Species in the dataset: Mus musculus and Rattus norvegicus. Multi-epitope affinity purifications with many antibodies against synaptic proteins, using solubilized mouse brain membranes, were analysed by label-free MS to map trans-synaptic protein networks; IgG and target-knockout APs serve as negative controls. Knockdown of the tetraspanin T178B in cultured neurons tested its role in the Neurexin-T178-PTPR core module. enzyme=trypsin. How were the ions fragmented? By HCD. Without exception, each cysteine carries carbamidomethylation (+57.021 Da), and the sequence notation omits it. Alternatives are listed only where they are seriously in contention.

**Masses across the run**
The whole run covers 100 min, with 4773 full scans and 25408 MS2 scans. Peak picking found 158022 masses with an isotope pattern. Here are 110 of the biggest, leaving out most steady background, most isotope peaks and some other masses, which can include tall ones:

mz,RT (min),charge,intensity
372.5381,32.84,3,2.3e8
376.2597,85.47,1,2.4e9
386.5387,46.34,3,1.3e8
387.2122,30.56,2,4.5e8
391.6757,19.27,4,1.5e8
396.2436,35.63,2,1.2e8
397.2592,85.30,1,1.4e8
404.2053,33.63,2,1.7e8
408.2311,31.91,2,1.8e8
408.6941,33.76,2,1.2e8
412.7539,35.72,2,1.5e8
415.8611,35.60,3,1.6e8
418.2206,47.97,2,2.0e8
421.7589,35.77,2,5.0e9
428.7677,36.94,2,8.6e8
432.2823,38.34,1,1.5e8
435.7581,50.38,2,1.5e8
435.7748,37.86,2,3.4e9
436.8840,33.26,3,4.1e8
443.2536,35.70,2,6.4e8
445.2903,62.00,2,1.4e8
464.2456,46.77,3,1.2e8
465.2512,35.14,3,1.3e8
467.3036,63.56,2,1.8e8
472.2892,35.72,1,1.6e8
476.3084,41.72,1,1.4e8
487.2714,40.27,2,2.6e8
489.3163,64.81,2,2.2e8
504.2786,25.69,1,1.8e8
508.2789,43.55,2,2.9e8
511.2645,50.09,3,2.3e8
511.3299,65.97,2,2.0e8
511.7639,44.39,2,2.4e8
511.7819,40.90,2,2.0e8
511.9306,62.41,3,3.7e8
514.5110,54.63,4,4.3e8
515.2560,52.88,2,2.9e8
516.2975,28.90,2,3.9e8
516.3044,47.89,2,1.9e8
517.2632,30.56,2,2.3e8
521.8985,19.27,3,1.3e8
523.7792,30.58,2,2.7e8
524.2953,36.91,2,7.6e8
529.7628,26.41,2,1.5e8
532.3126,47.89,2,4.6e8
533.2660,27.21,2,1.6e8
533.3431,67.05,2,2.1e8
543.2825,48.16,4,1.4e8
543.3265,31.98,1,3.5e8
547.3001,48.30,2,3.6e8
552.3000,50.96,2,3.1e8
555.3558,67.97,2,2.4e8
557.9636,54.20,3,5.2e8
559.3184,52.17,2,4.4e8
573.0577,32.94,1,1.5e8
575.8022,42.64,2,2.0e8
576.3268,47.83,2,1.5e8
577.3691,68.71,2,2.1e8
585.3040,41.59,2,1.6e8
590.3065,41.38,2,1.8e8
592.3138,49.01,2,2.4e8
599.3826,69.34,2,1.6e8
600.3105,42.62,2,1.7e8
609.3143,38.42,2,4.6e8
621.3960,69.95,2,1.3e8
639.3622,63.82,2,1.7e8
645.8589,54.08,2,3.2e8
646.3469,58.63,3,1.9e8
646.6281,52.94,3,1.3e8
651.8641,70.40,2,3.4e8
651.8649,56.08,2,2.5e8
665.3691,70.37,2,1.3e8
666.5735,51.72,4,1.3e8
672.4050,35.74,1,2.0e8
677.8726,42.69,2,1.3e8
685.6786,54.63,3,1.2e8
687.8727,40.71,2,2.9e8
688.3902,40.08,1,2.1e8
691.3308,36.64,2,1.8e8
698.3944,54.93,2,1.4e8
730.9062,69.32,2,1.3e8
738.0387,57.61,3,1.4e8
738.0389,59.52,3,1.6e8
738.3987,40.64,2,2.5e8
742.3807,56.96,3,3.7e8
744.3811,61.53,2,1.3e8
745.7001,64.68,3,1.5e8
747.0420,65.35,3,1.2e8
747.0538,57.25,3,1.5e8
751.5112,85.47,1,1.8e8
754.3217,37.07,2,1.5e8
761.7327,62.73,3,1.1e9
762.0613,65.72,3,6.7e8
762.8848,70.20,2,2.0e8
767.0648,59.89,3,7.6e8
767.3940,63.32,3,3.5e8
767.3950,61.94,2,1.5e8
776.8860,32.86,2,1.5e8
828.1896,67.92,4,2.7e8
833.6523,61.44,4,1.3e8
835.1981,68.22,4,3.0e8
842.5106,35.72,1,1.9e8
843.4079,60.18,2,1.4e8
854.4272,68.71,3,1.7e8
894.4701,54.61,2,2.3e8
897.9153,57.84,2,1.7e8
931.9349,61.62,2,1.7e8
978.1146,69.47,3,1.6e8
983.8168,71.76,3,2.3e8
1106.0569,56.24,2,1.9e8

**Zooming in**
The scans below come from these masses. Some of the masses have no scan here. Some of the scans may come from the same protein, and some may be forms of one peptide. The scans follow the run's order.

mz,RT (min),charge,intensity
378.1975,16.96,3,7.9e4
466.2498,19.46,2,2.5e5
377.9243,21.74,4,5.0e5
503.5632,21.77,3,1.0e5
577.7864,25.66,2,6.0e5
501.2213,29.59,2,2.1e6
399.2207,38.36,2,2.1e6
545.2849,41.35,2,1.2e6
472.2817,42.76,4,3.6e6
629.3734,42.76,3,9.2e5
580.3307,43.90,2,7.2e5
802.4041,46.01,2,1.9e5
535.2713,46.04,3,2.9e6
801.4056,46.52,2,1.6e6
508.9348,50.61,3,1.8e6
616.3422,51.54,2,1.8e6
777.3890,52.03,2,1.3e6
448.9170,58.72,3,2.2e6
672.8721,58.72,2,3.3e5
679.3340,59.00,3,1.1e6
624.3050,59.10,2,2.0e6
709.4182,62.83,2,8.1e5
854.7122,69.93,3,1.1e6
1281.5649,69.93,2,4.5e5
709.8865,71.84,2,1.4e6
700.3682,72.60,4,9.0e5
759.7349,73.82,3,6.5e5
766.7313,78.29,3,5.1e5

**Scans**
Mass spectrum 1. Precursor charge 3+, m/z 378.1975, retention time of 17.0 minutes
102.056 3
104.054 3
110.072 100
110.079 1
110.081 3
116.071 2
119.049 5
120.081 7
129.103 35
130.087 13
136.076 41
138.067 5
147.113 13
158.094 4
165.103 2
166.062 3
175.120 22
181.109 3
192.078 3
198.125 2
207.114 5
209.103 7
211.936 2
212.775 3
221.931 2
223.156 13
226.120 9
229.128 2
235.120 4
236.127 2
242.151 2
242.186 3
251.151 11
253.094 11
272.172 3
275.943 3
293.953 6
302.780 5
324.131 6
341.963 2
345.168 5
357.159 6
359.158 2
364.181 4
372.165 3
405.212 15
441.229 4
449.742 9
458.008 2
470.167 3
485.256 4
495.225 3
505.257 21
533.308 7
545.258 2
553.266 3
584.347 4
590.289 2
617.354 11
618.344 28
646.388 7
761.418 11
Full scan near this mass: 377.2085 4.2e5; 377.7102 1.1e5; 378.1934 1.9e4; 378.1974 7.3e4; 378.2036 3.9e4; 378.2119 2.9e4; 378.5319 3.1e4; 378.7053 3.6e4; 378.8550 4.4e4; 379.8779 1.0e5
ID: YAHDLKTER, probability 99%
From: Formin-binding protein 1-like (Fnbp1l, Q8K012, Mus musculus)
Explained peaks:
imm H	110.072
imm Y	136.076
y1	175.120
y3	405.212
y6	761.418
int. HD	253.094
y7++	449.742
y5	646.388
y4	533.308
int. AH	209.103
int. AHD	324.131
a2	207.114
y1-NH3	158.094
y8++	485.256
y7-NH3++	441.229
b3	372.165
imm E	102.056
int. AH-CO	181.109
int. LK	242.186

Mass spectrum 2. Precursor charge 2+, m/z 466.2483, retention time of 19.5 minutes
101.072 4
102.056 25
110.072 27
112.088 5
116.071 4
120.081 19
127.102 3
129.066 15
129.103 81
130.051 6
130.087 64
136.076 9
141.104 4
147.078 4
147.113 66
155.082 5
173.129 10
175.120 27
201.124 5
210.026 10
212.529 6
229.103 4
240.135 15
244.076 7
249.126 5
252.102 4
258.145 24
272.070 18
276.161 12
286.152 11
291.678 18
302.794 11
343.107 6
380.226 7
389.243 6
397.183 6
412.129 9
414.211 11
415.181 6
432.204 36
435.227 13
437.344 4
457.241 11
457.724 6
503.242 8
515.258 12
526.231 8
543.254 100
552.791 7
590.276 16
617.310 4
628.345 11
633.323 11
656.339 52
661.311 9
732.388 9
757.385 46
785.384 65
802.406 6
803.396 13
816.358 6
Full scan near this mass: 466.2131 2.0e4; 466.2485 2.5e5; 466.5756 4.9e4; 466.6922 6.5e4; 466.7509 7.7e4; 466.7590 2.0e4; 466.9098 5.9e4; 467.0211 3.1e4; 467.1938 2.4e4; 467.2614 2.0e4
ID: QREELEK, probability 30% or ERQELEK, probability 15% or ERQEIEK, probability 15%
Explained peaks (top candidate):
b4	543.254
y1-H2O	129.103
y1	147.113
b6	785.384
y1-NH3	130.087
b5	656.339
a6	757.385
imm E	102.056
y2-H2O	258.145
a4	515.258
b3	414.211
parent-H2O++	457.241
int. RE	286.152
a5	628.345
b4-NH3	526.231
b3-NH3	397.183
y3	389.243
imm R-NH3	112.088
a1	101.072

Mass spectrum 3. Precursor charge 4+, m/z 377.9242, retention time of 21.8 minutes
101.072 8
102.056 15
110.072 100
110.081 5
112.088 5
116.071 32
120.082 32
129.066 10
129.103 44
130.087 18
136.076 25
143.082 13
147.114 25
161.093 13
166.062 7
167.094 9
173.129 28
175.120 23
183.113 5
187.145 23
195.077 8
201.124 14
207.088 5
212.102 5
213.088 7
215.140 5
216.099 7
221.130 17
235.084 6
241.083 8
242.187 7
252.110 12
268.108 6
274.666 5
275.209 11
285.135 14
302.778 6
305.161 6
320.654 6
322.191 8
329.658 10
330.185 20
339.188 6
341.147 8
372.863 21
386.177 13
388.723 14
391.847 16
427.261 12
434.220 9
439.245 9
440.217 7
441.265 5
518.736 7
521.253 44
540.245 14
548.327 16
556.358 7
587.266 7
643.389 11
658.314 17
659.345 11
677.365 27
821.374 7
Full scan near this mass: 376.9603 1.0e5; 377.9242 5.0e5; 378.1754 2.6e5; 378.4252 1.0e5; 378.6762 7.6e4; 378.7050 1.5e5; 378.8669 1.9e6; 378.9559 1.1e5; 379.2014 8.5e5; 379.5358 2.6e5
ID: STFHNTYHSQMR, probability 99%
From: Interleukin-1 receptor accessory protein-like 1 (Il1rapl1, P59824, Rattus norvegicus)
Explained peaks:
imm H	110.072
y4	521.253
imm F	120.082
imm Y	136.076
y1	175.120
y5	658.314
y9+++	391.847
a2	161.093
y5++	329.658
y3	434.220
imm Q	101.072
b5	587.266
y8++	518.736
y6	821.374
y5-H2O++	320.654
imm R-NH3	112.088

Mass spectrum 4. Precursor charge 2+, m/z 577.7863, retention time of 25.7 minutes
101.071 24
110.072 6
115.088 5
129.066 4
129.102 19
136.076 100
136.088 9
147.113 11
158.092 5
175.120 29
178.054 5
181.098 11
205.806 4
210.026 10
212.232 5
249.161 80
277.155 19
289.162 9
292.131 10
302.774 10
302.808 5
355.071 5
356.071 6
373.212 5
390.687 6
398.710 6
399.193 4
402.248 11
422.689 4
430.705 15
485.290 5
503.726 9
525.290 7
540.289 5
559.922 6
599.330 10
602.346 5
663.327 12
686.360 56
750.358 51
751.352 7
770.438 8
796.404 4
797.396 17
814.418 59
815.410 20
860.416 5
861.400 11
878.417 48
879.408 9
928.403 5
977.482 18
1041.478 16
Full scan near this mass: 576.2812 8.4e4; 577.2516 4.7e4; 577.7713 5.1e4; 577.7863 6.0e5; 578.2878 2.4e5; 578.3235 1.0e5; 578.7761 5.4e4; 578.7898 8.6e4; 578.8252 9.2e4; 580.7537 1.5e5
ID: IYQSNM[+15.9949]LNR, probability 99%
From: Glutamate receptor ionotropic, NMDA 2B (Grin2b, Q01097, Mus musculus)
Explained peaks:
imm Y	136.076
a2	249.161
y7-CH4SO	814.418
y6-CH4SO	686.360
y6	750.358
y7	878.417
y1	175.120
imm Q	101.071
b2	277.155
y8-CH4SO	977.482
y8	1041.478
y7-H2O++	430.705
y5	663.327
y3	402.248
int. YQ	292.131
y5-CH4SO	599.330
y2	289.162
y1-NH3	158.092

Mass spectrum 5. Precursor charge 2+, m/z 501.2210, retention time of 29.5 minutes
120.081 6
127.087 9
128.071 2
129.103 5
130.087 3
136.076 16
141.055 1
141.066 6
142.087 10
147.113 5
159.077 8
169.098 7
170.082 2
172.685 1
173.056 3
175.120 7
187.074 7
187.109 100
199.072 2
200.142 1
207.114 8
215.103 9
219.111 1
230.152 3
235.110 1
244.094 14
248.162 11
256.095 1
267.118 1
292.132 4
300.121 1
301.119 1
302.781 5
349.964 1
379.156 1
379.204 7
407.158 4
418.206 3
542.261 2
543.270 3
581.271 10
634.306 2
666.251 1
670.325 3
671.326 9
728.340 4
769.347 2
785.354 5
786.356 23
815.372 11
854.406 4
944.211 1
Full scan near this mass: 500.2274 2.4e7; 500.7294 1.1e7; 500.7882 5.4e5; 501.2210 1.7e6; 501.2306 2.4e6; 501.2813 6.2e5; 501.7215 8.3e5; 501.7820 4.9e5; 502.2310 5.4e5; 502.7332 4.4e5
ID: GESFYQDR, probability 85%
From: Arginine--tRNA ligase, cytoplasmic (Rars1, P40329, Rattus norvegicus)
Explained peaks:
imm Y	136.076
y6	815.372
y4	581.271
a2	159.077
b2	187.074
y1	175.120
imm F	120.081
int. YQD	407.158
y5	728.340
y3	418.206
b3-H2O	256.095

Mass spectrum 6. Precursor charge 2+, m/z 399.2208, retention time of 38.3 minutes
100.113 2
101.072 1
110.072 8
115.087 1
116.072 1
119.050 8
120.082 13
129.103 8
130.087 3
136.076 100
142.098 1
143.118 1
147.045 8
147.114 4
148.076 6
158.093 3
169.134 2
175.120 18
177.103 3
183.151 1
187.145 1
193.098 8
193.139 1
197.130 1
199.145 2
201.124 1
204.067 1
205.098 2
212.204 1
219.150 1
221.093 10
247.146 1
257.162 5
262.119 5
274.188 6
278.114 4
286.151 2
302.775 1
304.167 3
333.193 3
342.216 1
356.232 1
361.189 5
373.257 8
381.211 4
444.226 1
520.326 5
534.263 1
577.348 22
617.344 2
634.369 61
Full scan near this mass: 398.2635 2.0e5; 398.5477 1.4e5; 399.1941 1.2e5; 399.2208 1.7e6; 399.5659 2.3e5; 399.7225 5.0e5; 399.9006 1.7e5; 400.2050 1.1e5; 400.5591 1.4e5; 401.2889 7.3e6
ID: YGGFVVR, probability 99%
From: Interleukin-1 receptor accessory protein-like 1 (Il1rapl1, P59824, Rattus norvegicus)
Explained peaks:
imm Y	136.076
y6	634.369
y5	577.348
y1	175.120
imm F	120.082
b2	221.093
y3	373.257
a2	193.098
y2	274.188
y2-NH3	257.162
int. GGF	262.119
int. GGFV	361.189
y4	520.326
b3	278.114
int. GF-CO	177.103
int. GFV	304.167
y1-NH3	158.093
int. GF	205.098
y6-NH3	617.344
int. VV	199.145
y3-NH3	356.232
int. FV	247.146
int. FV-CO	219.150

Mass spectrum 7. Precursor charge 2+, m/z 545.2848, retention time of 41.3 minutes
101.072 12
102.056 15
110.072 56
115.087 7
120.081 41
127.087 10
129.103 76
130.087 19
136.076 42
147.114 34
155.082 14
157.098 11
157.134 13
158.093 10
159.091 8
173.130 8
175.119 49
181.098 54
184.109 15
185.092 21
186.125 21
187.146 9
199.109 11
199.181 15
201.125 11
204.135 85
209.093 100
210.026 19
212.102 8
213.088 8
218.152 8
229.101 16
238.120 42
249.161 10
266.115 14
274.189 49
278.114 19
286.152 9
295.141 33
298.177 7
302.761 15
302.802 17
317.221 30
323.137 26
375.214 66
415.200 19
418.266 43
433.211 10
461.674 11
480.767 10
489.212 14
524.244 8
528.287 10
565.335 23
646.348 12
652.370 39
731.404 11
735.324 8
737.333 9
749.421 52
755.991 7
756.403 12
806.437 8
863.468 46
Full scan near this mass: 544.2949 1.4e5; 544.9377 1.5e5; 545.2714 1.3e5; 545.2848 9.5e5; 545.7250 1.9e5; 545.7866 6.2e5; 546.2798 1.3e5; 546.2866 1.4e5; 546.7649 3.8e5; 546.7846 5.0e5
ID: EPGGPSFTIGK, probability 99%
From: Glutamate receptor ionotropic, NMDA 2B (Grin2b, Q01097, Mus musculus)
Explained peaks:
b2-H2O	209.093
y2	204.135
y1-H2O	129.103
y7++	375.214
y7	749.421
y9	863.468
y4	418.266
imm F	120.081
y6	652.370
y1	147.114
y3	317.221
b4-H2O	323.137
y5	565.335
int. PS	185.092
y2-H2O	186.125
y1-NH3	130.087
a1	102.056
int. PG	155.082
b3-H2O	266.115
int. PS-CO	157.098
y7-H2O	731.404
a2	199.109
int. PG-CO	127.087
int. PSFT	433.211
y10++	480.767
y8	806.437
int. PGG	212.102

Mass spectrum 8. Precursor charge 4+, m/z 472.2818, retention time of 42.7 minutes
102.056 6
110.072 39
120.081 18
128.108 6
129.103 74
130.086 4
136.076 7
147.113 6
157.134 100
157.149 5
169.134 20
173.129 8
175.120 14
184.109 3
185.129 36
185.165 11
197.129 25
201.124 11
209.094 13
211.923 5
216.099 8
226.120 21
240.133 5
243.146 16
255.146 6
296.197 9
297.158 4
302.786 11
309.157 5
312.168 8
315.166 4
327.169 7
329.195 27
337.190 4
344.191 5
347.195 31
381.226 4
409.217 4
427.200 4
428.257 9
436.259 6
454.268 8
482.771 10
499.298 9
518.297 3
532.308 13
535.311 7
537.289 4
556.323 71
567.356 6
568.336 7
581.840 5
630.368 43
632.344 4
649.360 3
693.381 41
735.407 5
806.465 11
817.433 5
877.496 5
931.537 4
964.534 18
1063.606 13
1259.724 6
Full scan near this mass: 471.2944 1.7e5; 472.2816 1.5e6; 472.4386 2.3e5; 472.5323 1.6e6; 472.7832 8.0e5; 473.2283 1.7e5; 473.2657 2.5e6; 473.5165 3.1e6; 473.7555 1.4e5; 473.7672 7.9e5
ID: ALVTNKPVVSALHGAVPGR, probability 99%
From: Glutamate receptor ionotropic, NMDA 2B (Grin2b, Q01097, Mus musculus)
Explained peaks:
a2	157.134
y6	556.323
y13++	630.368
y7	693.381
imm H	110.072
b2	185.129
y7++	347.195
y3	329.195
int. PV	197.129
int. PV-CO	169.134
y10	964.534
int. NK	243.146
y1	175.120
y11	1063.606
y11++	532.308
y8	806.465
int. VT	201.124
y10++	482.771
y5	499.298
int. PVV	296.197
y4	428.257
y3-NH3	312.168
int. PVVSA	454.268
int. VT-CO	173.129
int. TN	216.099
y13	1259.724
int. PVVSAL	567.356
y9	877.496
int. TNK	344.191
y12++	581.840
int. VTN-H2O	297.158
int. VTN	315.166
int. SALH	409.217

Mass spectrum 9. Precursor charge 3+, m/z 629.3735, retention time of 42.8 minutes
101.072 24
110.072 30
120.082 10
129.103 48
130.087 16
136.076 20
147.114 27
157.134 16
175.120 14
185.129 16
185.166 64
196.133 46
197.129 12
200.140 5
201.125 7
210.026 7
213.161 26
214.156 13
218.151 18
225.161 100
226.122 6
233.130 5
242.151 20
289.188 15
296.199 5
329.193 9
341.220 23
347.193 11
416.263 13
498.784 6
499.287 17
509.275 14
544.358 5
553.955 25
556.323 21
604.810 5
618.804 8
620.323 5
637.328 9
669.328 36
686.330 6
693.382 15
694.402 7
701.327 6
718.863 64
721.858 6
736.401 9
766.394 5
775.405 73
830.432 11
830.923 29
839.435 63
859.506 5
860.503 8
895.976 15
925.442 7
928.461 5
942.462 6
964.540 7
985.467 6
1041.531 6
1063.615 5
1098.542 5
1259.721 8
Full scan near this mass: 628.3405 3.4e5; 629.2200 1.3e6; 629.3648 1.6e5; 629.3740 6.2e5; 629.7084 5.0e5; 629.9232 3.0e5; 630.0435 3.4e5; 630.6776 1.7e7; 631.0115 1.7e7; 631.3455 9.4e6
The same neutral mass as scan 8, at another charge and at about the same time. The peaks in common include that scan's y1, y3, y6, y7, y7++, y10, y11 and y13.
ID: ALVTNKPVVSALHGAVPGR, probability 99%
From: Glutamate receptor ionotropic, NMDA 2B (Grin2b, Q01097, Mus musculus)
Explained peaks:
imm H	110.072
y6	556.323
b5	499.287
b2	185.129
a2	157.134
y7	693.382
y1	175.120
y7++	347.193
y3	329.193
y13	1259.721
y10	964.540
b14++	694.402
y11	1063.615

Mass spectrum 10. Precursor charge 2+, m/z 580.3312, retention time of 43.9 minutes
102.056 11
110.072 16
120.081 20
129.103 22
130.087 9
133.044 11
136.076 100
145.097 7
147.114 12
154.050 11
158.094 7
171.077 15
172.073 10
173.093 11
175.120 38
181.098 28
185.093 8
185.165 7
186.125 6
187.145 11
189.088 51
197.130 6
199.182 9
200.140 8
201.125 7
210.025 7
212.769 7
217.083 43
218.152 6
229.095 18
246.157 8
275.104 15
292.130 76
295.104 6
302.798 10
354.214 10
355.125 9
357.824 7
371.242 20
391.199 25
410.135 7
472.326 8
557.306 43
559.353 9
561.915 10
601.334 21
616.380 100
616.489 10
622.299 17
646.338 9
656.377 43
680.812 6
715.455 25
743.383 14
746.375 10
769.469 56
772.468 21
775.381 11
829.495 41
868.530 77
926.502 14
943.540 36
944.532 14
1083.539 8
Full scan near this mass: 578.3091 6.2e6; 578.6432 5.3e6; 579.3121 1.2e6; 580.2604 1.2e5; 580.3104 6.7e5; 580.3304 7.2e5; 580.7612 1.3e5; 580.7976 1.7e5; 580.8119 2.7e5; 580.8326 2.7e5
ID: YQVLVGEPVR, probability 99%
From: Interleukin-1 receptor accessory protein-like 1 (Il1rapl1, P59824, Rattus norvegicus)
Explained peaks:
imm Y	136.076
y8	868.530
b2	292.130
y6	656.377
y5	557.306
y1	175.120
b3	391.199
y3	371.242
b2-NH3	275.104
imm E	102.056
y3-NH3	354.214
y1-NH3	158.094
Looks chimeric with: SENGGVGSLLAR/2 at m/z 580.31, with b2 217.083, y2 246.157, y4 472.326, y6 616.380, y8 772.468, y9 829.495, y10 943.540

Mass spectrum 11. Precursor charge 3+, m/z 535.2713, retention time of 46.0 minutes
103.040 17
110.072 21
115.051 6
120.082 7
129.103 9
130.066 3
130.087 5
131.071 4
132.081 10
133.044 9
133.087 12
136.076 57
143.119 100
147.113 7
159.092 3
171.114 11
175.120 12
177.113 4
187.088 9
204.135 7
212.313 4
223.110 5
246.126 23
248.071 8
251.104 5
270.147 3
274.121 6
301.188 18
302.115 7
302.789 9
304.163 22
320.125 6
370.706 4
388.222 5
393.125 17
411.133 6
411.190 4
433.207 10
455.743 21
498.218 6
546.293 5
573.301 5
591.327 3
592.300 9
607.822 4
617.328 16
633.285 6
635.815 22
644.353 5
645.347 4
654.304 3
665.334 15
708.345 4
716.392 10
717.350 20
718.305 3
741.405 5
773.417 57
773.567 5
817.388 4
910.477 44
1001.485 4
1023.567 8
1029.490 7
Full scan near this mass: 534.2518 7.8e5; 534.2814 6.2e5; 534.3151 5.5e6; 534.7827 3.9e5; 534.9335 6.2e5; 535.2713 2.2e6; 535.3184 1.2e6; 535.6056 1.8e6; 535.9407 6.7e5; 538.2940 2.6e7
ID: GIYSCIHGVAIEER, probability 99%
From: Glutamate receptor ionotropic, NMDA 2B (Grin2b, Q01097, Mus musculus)
Explained peaks:
a2	143.119
imm Y	136.076
y7	773.417
y8	910.477
int. CI-CO	246.126
y2	304.163
y11++	635.815
y8++	455.743
imm H	110.072
y12++	717.350
int. YSC-H2O	393.125
y5	617.328
y1	175.120
b2	171.114
y6	716.392
y3	433.207
imm C(cam)	133.044
y10++	592.300
int. SC	248.071
y9	1023.567
int. YSC	411.133
int. CI	274.121
int. SCIH	498.218
y4	546.293
int. YS-CO	223.110
int. YS	251.104
y12-H2O++	708.345

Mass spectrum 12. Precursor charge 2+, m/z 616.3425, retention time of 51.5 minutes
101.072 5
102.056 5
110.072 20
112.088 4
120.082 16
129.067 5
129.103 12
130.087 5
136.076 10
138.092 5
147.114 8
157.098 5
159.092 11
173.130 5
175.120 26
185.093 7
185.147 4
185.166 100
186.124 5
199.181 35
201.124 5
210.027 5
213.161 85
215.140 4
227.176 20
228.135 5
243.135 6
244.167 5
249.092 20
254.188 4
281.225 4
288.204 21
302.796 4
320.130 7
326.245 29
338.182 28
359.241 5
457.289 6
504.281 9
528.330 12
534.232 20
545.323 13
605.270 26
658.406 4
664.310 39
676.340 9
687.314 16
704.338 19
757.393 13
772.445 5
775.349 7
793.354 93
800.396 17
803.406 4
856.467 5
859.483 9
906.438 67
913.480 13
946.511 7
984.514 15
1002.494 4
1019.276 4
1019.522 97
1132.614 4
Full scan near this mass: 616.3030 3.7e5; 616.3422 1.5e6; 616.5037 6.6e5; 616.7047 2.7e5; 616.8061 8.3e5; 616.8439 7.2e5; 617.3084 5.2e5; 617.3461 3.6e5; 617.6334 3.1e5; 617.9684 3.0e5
ID: VILIECSELR, probability 99%
From: Interleukin-1 receptor accessory protein-like 1 (Il1rapl1, P59824, Rattus norvegicus)
Explained peaks:
a2	185.166
y8	1019.522
y6	793.354
b2	213.161
y7	906.438
y5	664.310
int. IL-CO	199.181
b3	326.245
y1	175.120
y2	288.204
int. IL	227.176
y4	504.281
y6-H2O	775.349
int. IE	243.135
imm E	102.056
int. IE-CO	215.140
y9	1132.614
y8-NH3	1002.494
imm R-NH3	112.088
Looks chimeric with: M[+15.9949]TAIIFSDYR/2 at m/z 616.81, with b2 249.092, b3 320.130, y2 338.182, y5 687.314, y6 800.396, y7 913.480, y8 984.514

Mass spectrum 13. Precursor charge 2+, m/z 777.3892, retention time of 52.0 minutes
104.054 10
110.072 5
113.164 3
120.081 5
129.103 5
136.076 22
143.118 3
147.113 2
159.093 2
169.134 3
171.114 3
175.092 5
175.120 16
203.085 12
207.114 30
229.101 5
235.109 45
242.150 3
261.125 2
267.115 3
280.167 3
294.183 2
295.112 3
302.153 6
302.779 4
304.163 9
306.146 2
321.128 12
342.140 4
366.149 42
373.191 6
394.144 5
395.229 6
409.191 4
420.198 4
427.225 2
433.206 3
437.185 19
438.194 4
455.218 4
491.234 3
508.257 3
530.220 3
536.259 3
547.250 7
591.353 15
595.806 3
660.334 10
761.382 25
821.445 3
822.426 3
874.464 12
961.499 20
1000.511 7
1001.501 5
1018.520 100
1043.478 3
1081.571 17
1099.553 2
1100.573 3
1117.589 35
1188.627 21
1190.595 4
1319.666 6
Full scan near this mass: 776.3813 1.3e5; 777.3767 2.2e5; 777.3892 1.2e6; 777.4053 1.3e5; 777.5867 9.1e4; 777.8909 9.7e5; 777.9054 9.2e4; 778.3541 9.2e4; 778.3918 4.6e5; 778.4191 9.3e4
ID: AYMAVGSLTINEER, probability 99%
From: Glutamate receptor ionotropic, NMDA 2B (Grin2b, Q01097, Mus musculus)
Explained peaks:
y9	1018.520
b2	235.109
b3	366.149
y10	1117.589
a2	207.114
y6	761.382
imm Y	136.076
y11	1188.627
y8	961.499
b4	437.185
y1	175.120
y7	874.464
int. MA	203.085
y5	660.334
imm M	104.054
y2	304.163
y4	547.250
y9-H2O	1000.511
int. MAV	302.153
y12	1319.666
int. MA-CO	175.092
y9-NH3	1001.501
a4	409.191
int. YM	295.112
y3	433.206
a5	508.257
b5	536.259
int. AV	171.114
int. YM-CO	267.115
y4-NH3	530.220
int. AV-CO	143.118
y10-NH3	1100.573

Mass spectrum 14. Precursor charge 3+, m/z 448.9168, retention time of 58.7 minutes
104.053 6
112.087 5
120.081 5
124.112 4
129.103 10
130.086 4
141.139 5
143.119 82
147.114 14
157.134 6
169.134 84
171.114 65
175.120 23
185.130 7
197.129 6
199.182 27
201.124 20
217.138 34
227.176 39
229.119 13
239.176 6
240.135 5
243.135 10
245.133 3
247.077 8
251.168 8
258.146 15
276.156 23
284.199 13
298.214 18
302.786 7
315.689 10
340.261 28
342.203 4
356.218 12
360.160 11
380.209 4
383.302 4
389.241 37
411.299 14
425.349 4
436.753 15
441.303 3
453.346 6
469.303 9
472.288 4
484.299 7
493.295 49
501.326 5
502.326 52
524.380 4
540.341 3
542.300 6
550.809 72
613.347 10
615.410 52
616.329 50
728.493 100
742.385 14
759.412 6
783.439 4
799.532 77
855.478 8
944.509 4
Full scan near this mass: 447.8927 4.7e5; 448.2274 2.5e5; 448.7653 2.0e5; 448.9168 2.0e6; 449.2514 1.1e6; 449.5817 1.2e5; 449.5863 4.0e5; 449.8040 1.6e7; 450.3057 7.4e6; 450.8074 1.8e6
ID: LMDLLEEGLRR, probability 99%
From: Arginine--tRNA ligase, cytoplasmic (Rars1, P40329, Rattus norvegicus)
Explained peaks:
y9++	550.809
y10++	616.329
y8++	493.295
a2	217.138
y1	175.120
y7++	436.753
y6-NH3	742.385
int. LLE	356.218
b3	360.160
y5++	315.689
y5-NH3	613.347
y4++	251.168
y7-NH3	855.478
y4-NH3	484.299
y6	759.412
y9-NH3++	542.300
imm M	104.053
imm R-NH3	112.087
y4	501.326
int. DLL	342.203
y6++	380.209
b2	245.133

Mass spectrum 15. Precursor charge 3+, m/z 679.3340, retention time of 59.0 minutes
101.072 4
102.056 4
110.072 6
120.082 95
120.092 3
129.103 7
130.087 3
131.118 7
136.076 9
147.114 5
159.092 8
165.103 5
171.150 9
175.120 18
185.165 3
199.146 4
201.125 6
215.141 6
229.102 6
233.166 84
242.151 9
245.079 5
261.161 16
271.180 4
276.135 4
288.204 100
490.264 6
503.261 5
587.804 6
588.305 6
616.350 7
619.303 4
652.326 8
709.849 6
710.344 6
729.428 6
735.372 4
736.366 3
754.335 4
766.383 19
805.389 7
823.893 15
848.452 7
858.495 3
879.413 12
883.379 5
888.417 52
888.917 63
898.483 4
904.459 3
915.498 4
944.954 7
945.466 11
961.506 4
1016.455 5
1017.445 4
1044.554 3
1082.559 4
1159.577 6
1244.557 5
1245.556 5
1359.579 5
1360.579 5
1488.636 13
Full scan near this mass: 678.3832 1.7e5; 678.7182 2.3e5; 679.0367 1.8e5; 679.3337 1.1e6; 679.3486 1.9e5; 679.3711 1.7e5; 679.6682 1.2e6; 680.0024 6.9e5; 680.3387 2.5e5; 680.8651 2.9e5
ID: FIEDLDENRVWESDIR, probability 99%
From: Interleukin-1 receptor accessory protein-like 1 (Il1rapl1, P59824, Rattus norvegicus)
Explained peaks:
y2	288.204
imm F	120.082
a2	233.166
y14++ 13C	888.917
y14++	888.417
y12++	766.383
y1	175.120
b2	261.161
y13++	823.893
y14-H2O++	879.413
imm W	159.092
y10++	652.326
y15++	944.954
y6	805.389
y4	490.264
y9++ 13C	588.305
y9++	587.804
int. ED	245.079
y5	619.303
y2-NH3	271.180
imm E	102.056
y7	904.459

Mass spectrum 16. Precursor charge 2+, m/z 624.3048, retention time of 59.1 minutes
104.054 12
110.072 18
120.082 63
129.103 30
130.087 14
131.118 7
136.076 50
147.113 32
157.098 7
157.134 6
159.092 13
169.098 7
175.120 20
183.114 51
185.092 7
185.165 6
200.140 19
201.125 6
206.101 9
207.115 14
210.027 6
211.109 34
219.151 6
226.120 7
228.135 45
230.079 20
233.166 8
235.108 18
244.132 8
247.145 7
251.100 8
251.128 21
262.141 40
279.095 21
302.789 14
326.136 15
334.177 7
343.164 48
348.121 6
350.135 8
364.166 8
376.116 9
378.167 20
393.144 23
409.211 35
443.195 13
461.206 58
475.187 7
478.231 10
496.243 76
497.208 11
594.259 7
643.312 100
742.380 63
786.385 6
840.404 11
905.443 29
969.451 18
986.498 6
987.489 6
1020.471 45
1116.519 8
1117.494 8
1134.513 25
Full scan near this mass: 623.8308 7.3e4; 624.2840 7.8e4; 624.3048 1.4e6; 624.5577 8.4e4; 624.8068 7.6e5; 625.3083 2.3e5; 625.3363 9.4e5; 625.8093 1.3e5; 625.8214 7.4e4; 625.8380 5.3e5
ID: LNDYVFSFDK, probability 99%
From: Arginine--tRNA ligase, cytoplasmic (Rars1, P40329, Rattus norvegicus)
Explained peaks:
y5	643.312
y4	496.243
y6	742.380
imm F	120.082
imm Y	136.076
b3	343.164
y8	1020.471
b2	228.135
y2	262.141
y3	409.211
b2-NH3	211.109
y1	147.113
y1-H2O	129.103
y7	905.443
y9	1134.513
int. NDY	393.144
int. DYV	378.167
int. ND	230.079
a2	200.140
int. FS	235.108
b3-NH3	326.136
y1-NH3	130.087
int. FS-CO	207.115
int. FSFD	497.208
y4-H2O	478.231
int. SFD	350.135
y2-H2O	244.132
y9-NH3	1117.494
int. VFS	334.177
int. VF	247.145
int. VF-CO	219.151

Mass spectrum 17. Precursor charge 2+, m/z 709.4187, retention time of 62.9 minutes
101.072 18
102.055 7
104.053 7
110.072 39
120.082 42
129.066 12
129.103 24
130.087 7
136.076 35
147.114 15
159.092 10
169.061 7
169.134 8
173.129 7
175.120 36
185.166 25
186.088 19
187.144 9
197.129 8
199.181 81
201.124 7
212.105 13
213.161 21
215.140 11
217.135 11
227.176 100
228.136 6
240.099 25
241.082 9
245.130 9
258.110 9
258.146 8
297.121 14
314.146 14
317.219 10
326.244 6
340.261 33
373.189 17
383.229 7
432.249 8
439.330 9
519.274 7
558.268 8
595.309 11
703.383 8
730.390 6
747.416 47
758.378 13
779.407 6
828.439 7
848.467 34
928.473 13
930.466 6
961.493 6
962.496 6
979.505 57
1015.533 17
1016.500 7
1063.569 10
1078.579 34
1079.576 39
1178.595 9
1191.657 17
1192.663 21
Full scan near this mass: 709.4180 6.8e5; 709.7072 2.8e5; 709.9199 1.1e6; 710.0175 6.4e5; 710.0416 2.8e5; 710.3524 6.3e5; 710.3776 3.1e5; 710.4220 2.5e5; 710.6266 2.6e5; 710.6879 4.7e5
ID: LIIVMTPNYVVR, probability 99%
From: Interleukin-1 receptor accessory protein-like 1 (Il1rapl1, P59824, Rattus norvegicus)
Explained peaks:
b2	227.176
a2	199.181
y8	979.505
y6	747.416
y9 13C	1079.576
y1	175.120
imm Y	136.076
y9	1078.579
y7	848.467
b3	340.261
int. IV-CO	185.166
y10 13C	1192.663
int. IV	213.161
y10	1191.657
int. PN	212.105
b4	439.330
imm M	104.053
y6-NH3	730.390
y8-H2O 13C	962.496
int. IIV	326.244
y8-H2O	961.493

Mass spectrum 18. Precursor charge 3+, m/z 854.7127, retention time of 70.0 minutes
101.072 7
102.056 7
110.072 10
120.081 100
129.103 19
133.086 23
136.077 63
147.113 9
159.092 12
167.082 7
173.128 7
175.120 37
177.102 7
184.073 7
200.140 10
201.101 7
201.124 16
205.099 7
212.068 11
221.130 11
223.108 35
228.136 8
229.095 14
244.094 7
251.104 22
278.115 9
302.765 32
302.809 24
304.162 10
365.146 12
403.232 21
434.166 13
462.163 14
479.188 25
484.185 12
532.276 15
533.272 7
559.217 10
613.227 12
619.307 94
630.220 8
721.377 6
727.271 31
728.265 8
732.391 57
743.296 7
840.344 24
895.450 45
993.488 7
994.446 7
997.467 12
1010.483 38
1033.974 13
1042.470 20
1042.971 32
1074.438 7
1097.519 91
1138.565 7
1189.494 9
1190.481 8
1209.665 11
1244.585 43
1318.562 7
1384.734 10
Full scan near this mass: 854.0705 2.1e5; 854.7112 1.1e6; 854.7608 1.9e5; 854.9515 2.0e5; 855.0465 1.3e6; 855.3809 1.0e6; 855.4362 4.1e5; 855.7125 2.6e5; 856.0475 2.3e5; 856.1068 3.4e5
ID: SYNNPPCEENLFSDYISEVER, probability 99%
From: Glutamate receptor ionotropic, NMDA 2B (Grin2b, Q01097, Mus musculus)
Explained peaks:
imm F	120.081
y5	619.307
y9	1097.519
imm Y	136.077
y6	732.391
y7	895.450
y10	1244.585
y8	1010.483
y1	175.120
a2	223.108
y17++ 13C	1042.971
int. PPCEEN	727.271
b4	479.188
b2	251.104
y3	403.232
y17++	1042.470
int. IS	201.124
y4	532.276
b4-NH3	462.163
int. NN	229.095
int. PPCEE	613.227
b3	365.146
int. PPCE	484.185
int. NL-CO	200.140
y2	304.162
b5-NH3	559.217
int. YN	278.115
int. NL	228.136
int. PCEEN	630.220
int. IS-CO	173.128
int. EN	244.094
imm E	102.056

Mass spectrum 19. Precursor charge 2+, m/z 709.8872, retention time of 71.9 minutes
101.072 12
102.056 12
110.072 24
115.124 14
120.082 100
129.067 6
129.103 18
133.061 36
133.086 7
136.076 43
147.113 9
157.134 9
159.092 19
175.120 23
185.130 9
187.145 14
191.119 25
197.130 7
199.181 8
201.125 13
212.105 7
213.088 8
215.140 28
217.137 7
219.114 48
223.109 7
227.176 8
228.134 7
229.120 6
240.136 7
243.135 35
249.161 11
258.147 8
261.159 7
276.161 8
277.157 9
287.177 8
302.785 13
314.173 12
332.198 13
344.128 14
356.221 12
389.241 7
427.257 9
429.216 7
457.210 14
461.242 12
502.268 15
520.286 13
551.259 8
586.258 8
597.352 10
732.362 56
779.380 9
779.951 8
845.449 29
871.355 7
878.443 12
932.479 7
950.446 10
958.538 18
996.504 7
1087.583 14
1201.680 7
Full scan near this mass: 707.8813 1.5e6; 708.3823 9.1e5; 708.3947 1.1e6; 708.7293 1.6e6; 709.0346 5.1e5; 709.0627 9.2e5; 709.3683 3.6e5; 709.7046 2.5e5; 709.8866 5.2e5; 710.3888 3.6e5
ID: FALEILPDMLEK, probability 99%
From: Interleukin-1 receptor accessory protein-like 1 (Il1rapl1, P59824, Rattus norvegicus)
Explained peaks:
imm F	120.082
y6	732.362
b2	219.114
y7	845.449
a2	191.119
y1-H2O	129.103
y8	958.538
y4-H2O	502.268
y9	1087.583
int. PDM	344.128
y4	520.286
b3	332.198
b4	461.242
imm E	102.056
int. LEI	356.221
int. ALE	314.173
int. ALEI	427.257
y1	147.113
y2-H2O	258.147
y2	276.161
int. PDMLE	586.258
y3	389.241

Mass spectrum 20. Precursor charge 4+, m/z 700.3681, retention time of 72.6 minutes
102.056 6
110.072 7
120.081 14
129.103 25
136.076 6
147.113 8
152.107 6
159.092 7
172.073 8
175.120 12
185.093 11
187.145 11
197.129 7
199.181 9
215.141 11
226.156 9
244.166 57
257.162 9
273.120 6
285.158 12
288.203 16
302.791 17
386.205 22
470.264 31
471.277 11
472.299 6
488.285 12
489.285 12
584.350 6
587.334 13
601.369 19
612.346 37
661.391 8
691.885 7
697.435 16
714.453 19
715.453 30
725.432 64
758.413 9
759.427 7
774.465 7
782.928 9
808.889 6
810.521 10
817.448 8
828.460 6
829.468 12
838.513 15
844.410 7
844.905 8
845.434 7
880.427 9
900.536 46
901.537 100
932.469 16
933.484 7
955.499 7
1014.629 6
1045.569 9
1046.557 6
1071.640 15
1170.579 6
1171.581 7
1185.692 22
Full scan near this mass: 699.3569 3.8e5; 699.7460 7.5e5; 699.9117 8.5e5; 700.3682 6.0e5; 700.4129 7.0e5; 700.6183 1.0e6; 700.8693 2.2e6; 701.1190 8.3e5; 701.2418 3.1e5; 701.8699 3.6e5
ID: VRDGIAIITTAASDMLSEHSFIPEPK, probability 90%
From: Glutamate receptor ionotropic, NMDA 2B (Grin2b, Q01097, Mus musculus)
Explained peaks:
b7	725.432
y2	244.166
b6	612.346
y4	470.264
y1-H2O	129.103
a7	697.435
b8	838.513
imm F	120.081
a8	810.521
y2-H2O	226.156
y1	147.113
y7	817.448
y15++ 13C	844.905
y10 13C	1171.581
imm H	110.072
parent+++	933.484
y15++	844.410
y14++	808.889
a6	584.350
imm E	102.056
y10	1170.579
Looks chimeric with: LTNGIWILAELR/2 at m/z 699.91, with y1 175.120, b2 215.141, y2 288.203, b4 386.205, y4 488.285, y5 601.369, y6 714.453, y7 900.536

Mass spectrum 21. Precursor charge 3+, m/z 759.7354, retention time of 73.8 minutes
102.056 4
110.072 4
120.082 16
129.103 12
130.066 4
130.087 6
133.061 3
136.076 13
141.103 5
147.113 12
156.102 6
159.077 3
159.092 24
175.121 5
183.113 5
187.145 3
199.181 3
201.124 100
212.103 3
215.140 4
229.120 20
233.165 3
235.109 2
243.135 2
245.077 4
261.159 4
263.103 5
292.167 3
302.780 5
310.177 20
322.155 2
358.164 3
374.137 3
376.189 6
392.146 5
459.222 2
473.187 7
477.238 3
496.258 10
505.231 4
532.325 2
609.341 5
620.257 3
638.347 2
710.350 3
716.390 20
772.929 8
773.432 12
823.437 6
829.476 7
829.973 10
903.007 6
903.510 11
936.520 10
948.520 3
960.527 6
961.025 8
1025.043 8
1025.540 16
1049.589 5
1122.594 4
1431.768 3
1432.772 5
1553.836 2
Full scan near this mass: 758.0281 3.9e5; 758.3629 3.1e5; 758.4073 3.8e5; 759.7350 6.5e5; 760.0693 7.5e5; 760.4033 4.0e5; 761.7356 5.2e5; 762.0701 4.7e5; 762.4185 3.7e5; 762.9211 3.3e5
ID: DIEDFLLPTREPEILWYK, probability 99%
From: Interleukin-1 receptor accessory protein-like 1 (Il1rapl1, P59824, Rattus norvegicus)
Explained peaks:
a2	201.124
imm W	159.092
b2	229.120
y11++	716.390
y2	310.177
imm F	120.082
y16++ 13C	1025.540
imm Y	136.076
y1-H2O	129.103
y1	147.113
y12++ 13C	773.432
y14++ 13C	903.510
y3	496.258
y13++ 13C	829.973
y15++ 13C	961.025
y12++	772.929
y16++	1025.043
y13++	829.476
b4	473.187
y15++	960.527
y1-NH3	130.087
y14++	903.007
int. DFL	376.189
int. DF	263.103
y4	609.341
int. EDF	392.146
y11 13C	1432.772
int. ED	245.077
imm E	102.056
int. IEDF	505.231
int. IE-CO	215.140
int. FL	261.159
b5	620.257
int. PTREPE	710.350
b3	358.164
y11	1431.768
y7	948.520
int. EDF-H2O	374.137
y2-H2O	292.167
int. FL-CO	233.165
int. DF-CO	235.109
int. IE	243.135

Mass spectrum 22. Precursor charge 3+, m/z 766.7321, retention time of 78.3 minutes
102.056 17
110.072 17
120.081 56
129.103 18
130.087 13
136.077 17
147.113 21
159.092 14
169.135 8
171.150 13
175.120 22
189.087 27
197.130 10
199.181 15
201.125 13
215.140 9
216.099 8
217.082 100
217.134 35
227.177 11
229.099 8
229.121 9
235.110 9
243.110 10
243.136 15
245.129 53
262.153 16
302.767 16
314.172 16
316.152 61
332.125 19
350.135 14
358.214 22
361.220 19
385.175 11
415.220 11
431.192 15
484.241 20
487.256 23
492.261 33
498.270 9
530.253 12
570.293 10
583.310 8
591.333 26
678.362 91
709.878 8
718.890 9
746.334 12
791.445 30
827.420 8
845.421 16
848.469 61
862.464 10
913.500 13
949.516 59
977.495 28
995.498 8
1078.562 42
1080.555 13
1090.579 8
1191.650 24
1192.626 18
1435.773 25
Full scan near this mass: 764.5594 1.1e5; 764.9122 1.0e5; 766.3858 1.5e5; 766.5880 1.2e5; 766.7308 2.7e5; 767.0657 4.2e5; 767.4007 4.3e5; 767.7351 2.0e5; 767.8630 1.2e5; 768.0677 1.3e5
ID: SEVVDFSVPFIETGISVMVSR, probability 99%
From: Glutamate receptor ionotropic, NMDA 2B (Grin2b, Q01097, Mus musculus)
Explained peaks:
b2	217.082
y6	678.362
b3	316.152
y8	848.469
y9	949.516
imm F	120.081
int. PF	245.129
y10	1078.562
int. PF-CO	217.134
y4	492.261
y7	791.445
a2	189.087
y5	591.333
y13	1435.773
y11	1191.650
int. PFIE	487.256
y1	175.120
int. PFI	358.214
int. DFS-H2O	332.125
y3	361.220
imm E	102.056
y2	262.153
int. VVD	314.172
int. IE	243.136
int. DFS	350.135
int. IS	201.125
b7-H2O	746.334
b5	530.253
b4	415.220
int. VP	197.130
int. EV	229.121
int. IE-CO	215.140
int. FS	235.110
y13-NH3++	709.878
int. VP-CO	169.135

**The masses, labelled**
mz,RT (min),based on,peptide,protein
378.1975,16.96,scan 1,YAHDLKTER,Fnbp1l
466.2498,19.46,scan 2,QREELEK (only a guess),-
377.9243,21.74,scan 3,STFHNTYHSQMR,Il1rapl1
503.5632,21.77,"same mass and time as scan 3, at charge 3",STFHNTYHSQMR,Il1rapl1
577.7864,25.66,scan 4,IYQSNM[+15.9949]LNR,Grin2b
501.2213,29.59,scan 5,GESFYQDR,Rars1
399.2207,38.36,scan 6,YGGFVVR,Il1rapl1
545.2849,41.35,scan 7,EPGGPSFTIGK,Grin2b
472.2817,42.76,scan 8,ALVTNKPVVSALHGAVPGR,Grin2b
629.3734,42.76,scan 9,ALVTNKPVVSALHGAVPGR,Grin2b
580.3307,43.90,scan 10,YQVLVGEPVR,Il1rapl1
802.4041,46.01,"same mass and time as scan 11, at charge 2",GIYSCIHGVAIEER,Grin2b
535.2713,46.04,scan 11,GIYSCIHGVAIEER,Grin2b
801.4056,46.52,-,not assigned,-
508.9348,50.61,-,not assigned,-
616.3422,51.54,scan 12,VILIECSELR,Il1rapl1
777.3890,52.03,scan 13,AYMAVGSLTINEER,Grin2b
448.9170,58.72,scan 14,LMDLLEEGLRR,Rars1
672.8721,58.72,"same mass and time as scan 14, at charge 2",LMDLLEEGLRR,Rars1
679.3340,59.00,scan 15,FIEDLDENRVWESDIR,Il1rapl1
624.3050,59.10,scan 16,LNDYVFSFDK,Rars1
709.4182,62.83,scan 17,LIIVMTPNYVVR,Il1rapl1
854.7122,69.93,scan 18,SYNNPPCEENLFSDYISEVER,Grin2b
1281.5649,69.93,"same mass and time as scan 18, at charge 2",SYNNPPCEENLFSDYISEVER,Grin2b
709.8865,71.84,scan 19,FALEILPDMLEK,Il1rapl1
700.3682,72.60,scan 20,VRDGIAIITTAASDMLSEHSFIPEPK,Grin2b
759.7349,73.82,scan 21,DIEDFLLPTREPEILWYK,Il1rapl1
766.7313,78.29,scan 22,SEVVDFSVPFIETGISVMVSR,Grin2b

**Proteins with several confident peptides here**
- Scans 3, 6, 10, 12, 15, 17, 19 and 21: 8 peptides of Interleukin-1 receptor accessory protein-like 1 (Il1rapl1, P59824, Rattus norvegicus). These scans cover residues 41-50, 166-183, 220-226, 289-304, 429-440, 473-484, 507-516 and 609-620 of its 696 residues.
- Scans 4, 7, 8, 9, 11, 13, 18, 20 and 22: 8 peptides of Glutamate receptor ionotropic, NMDA 2B (Grin2b, Q01097, Mus musculus). These scans cover residues 293-318, 329-337, 506-540, 594-604, 867-880, 948-968 and 1421-1439 of its 1482 residues.
- Scans 5, 14 and 16: 3 peptides of Arginine--tRNA ligase, cytoplasmic (Rars1, P40329, Rattus norvegicus). These scans cover residues 334-341, 462-472 and 513-522 of its 660 residues.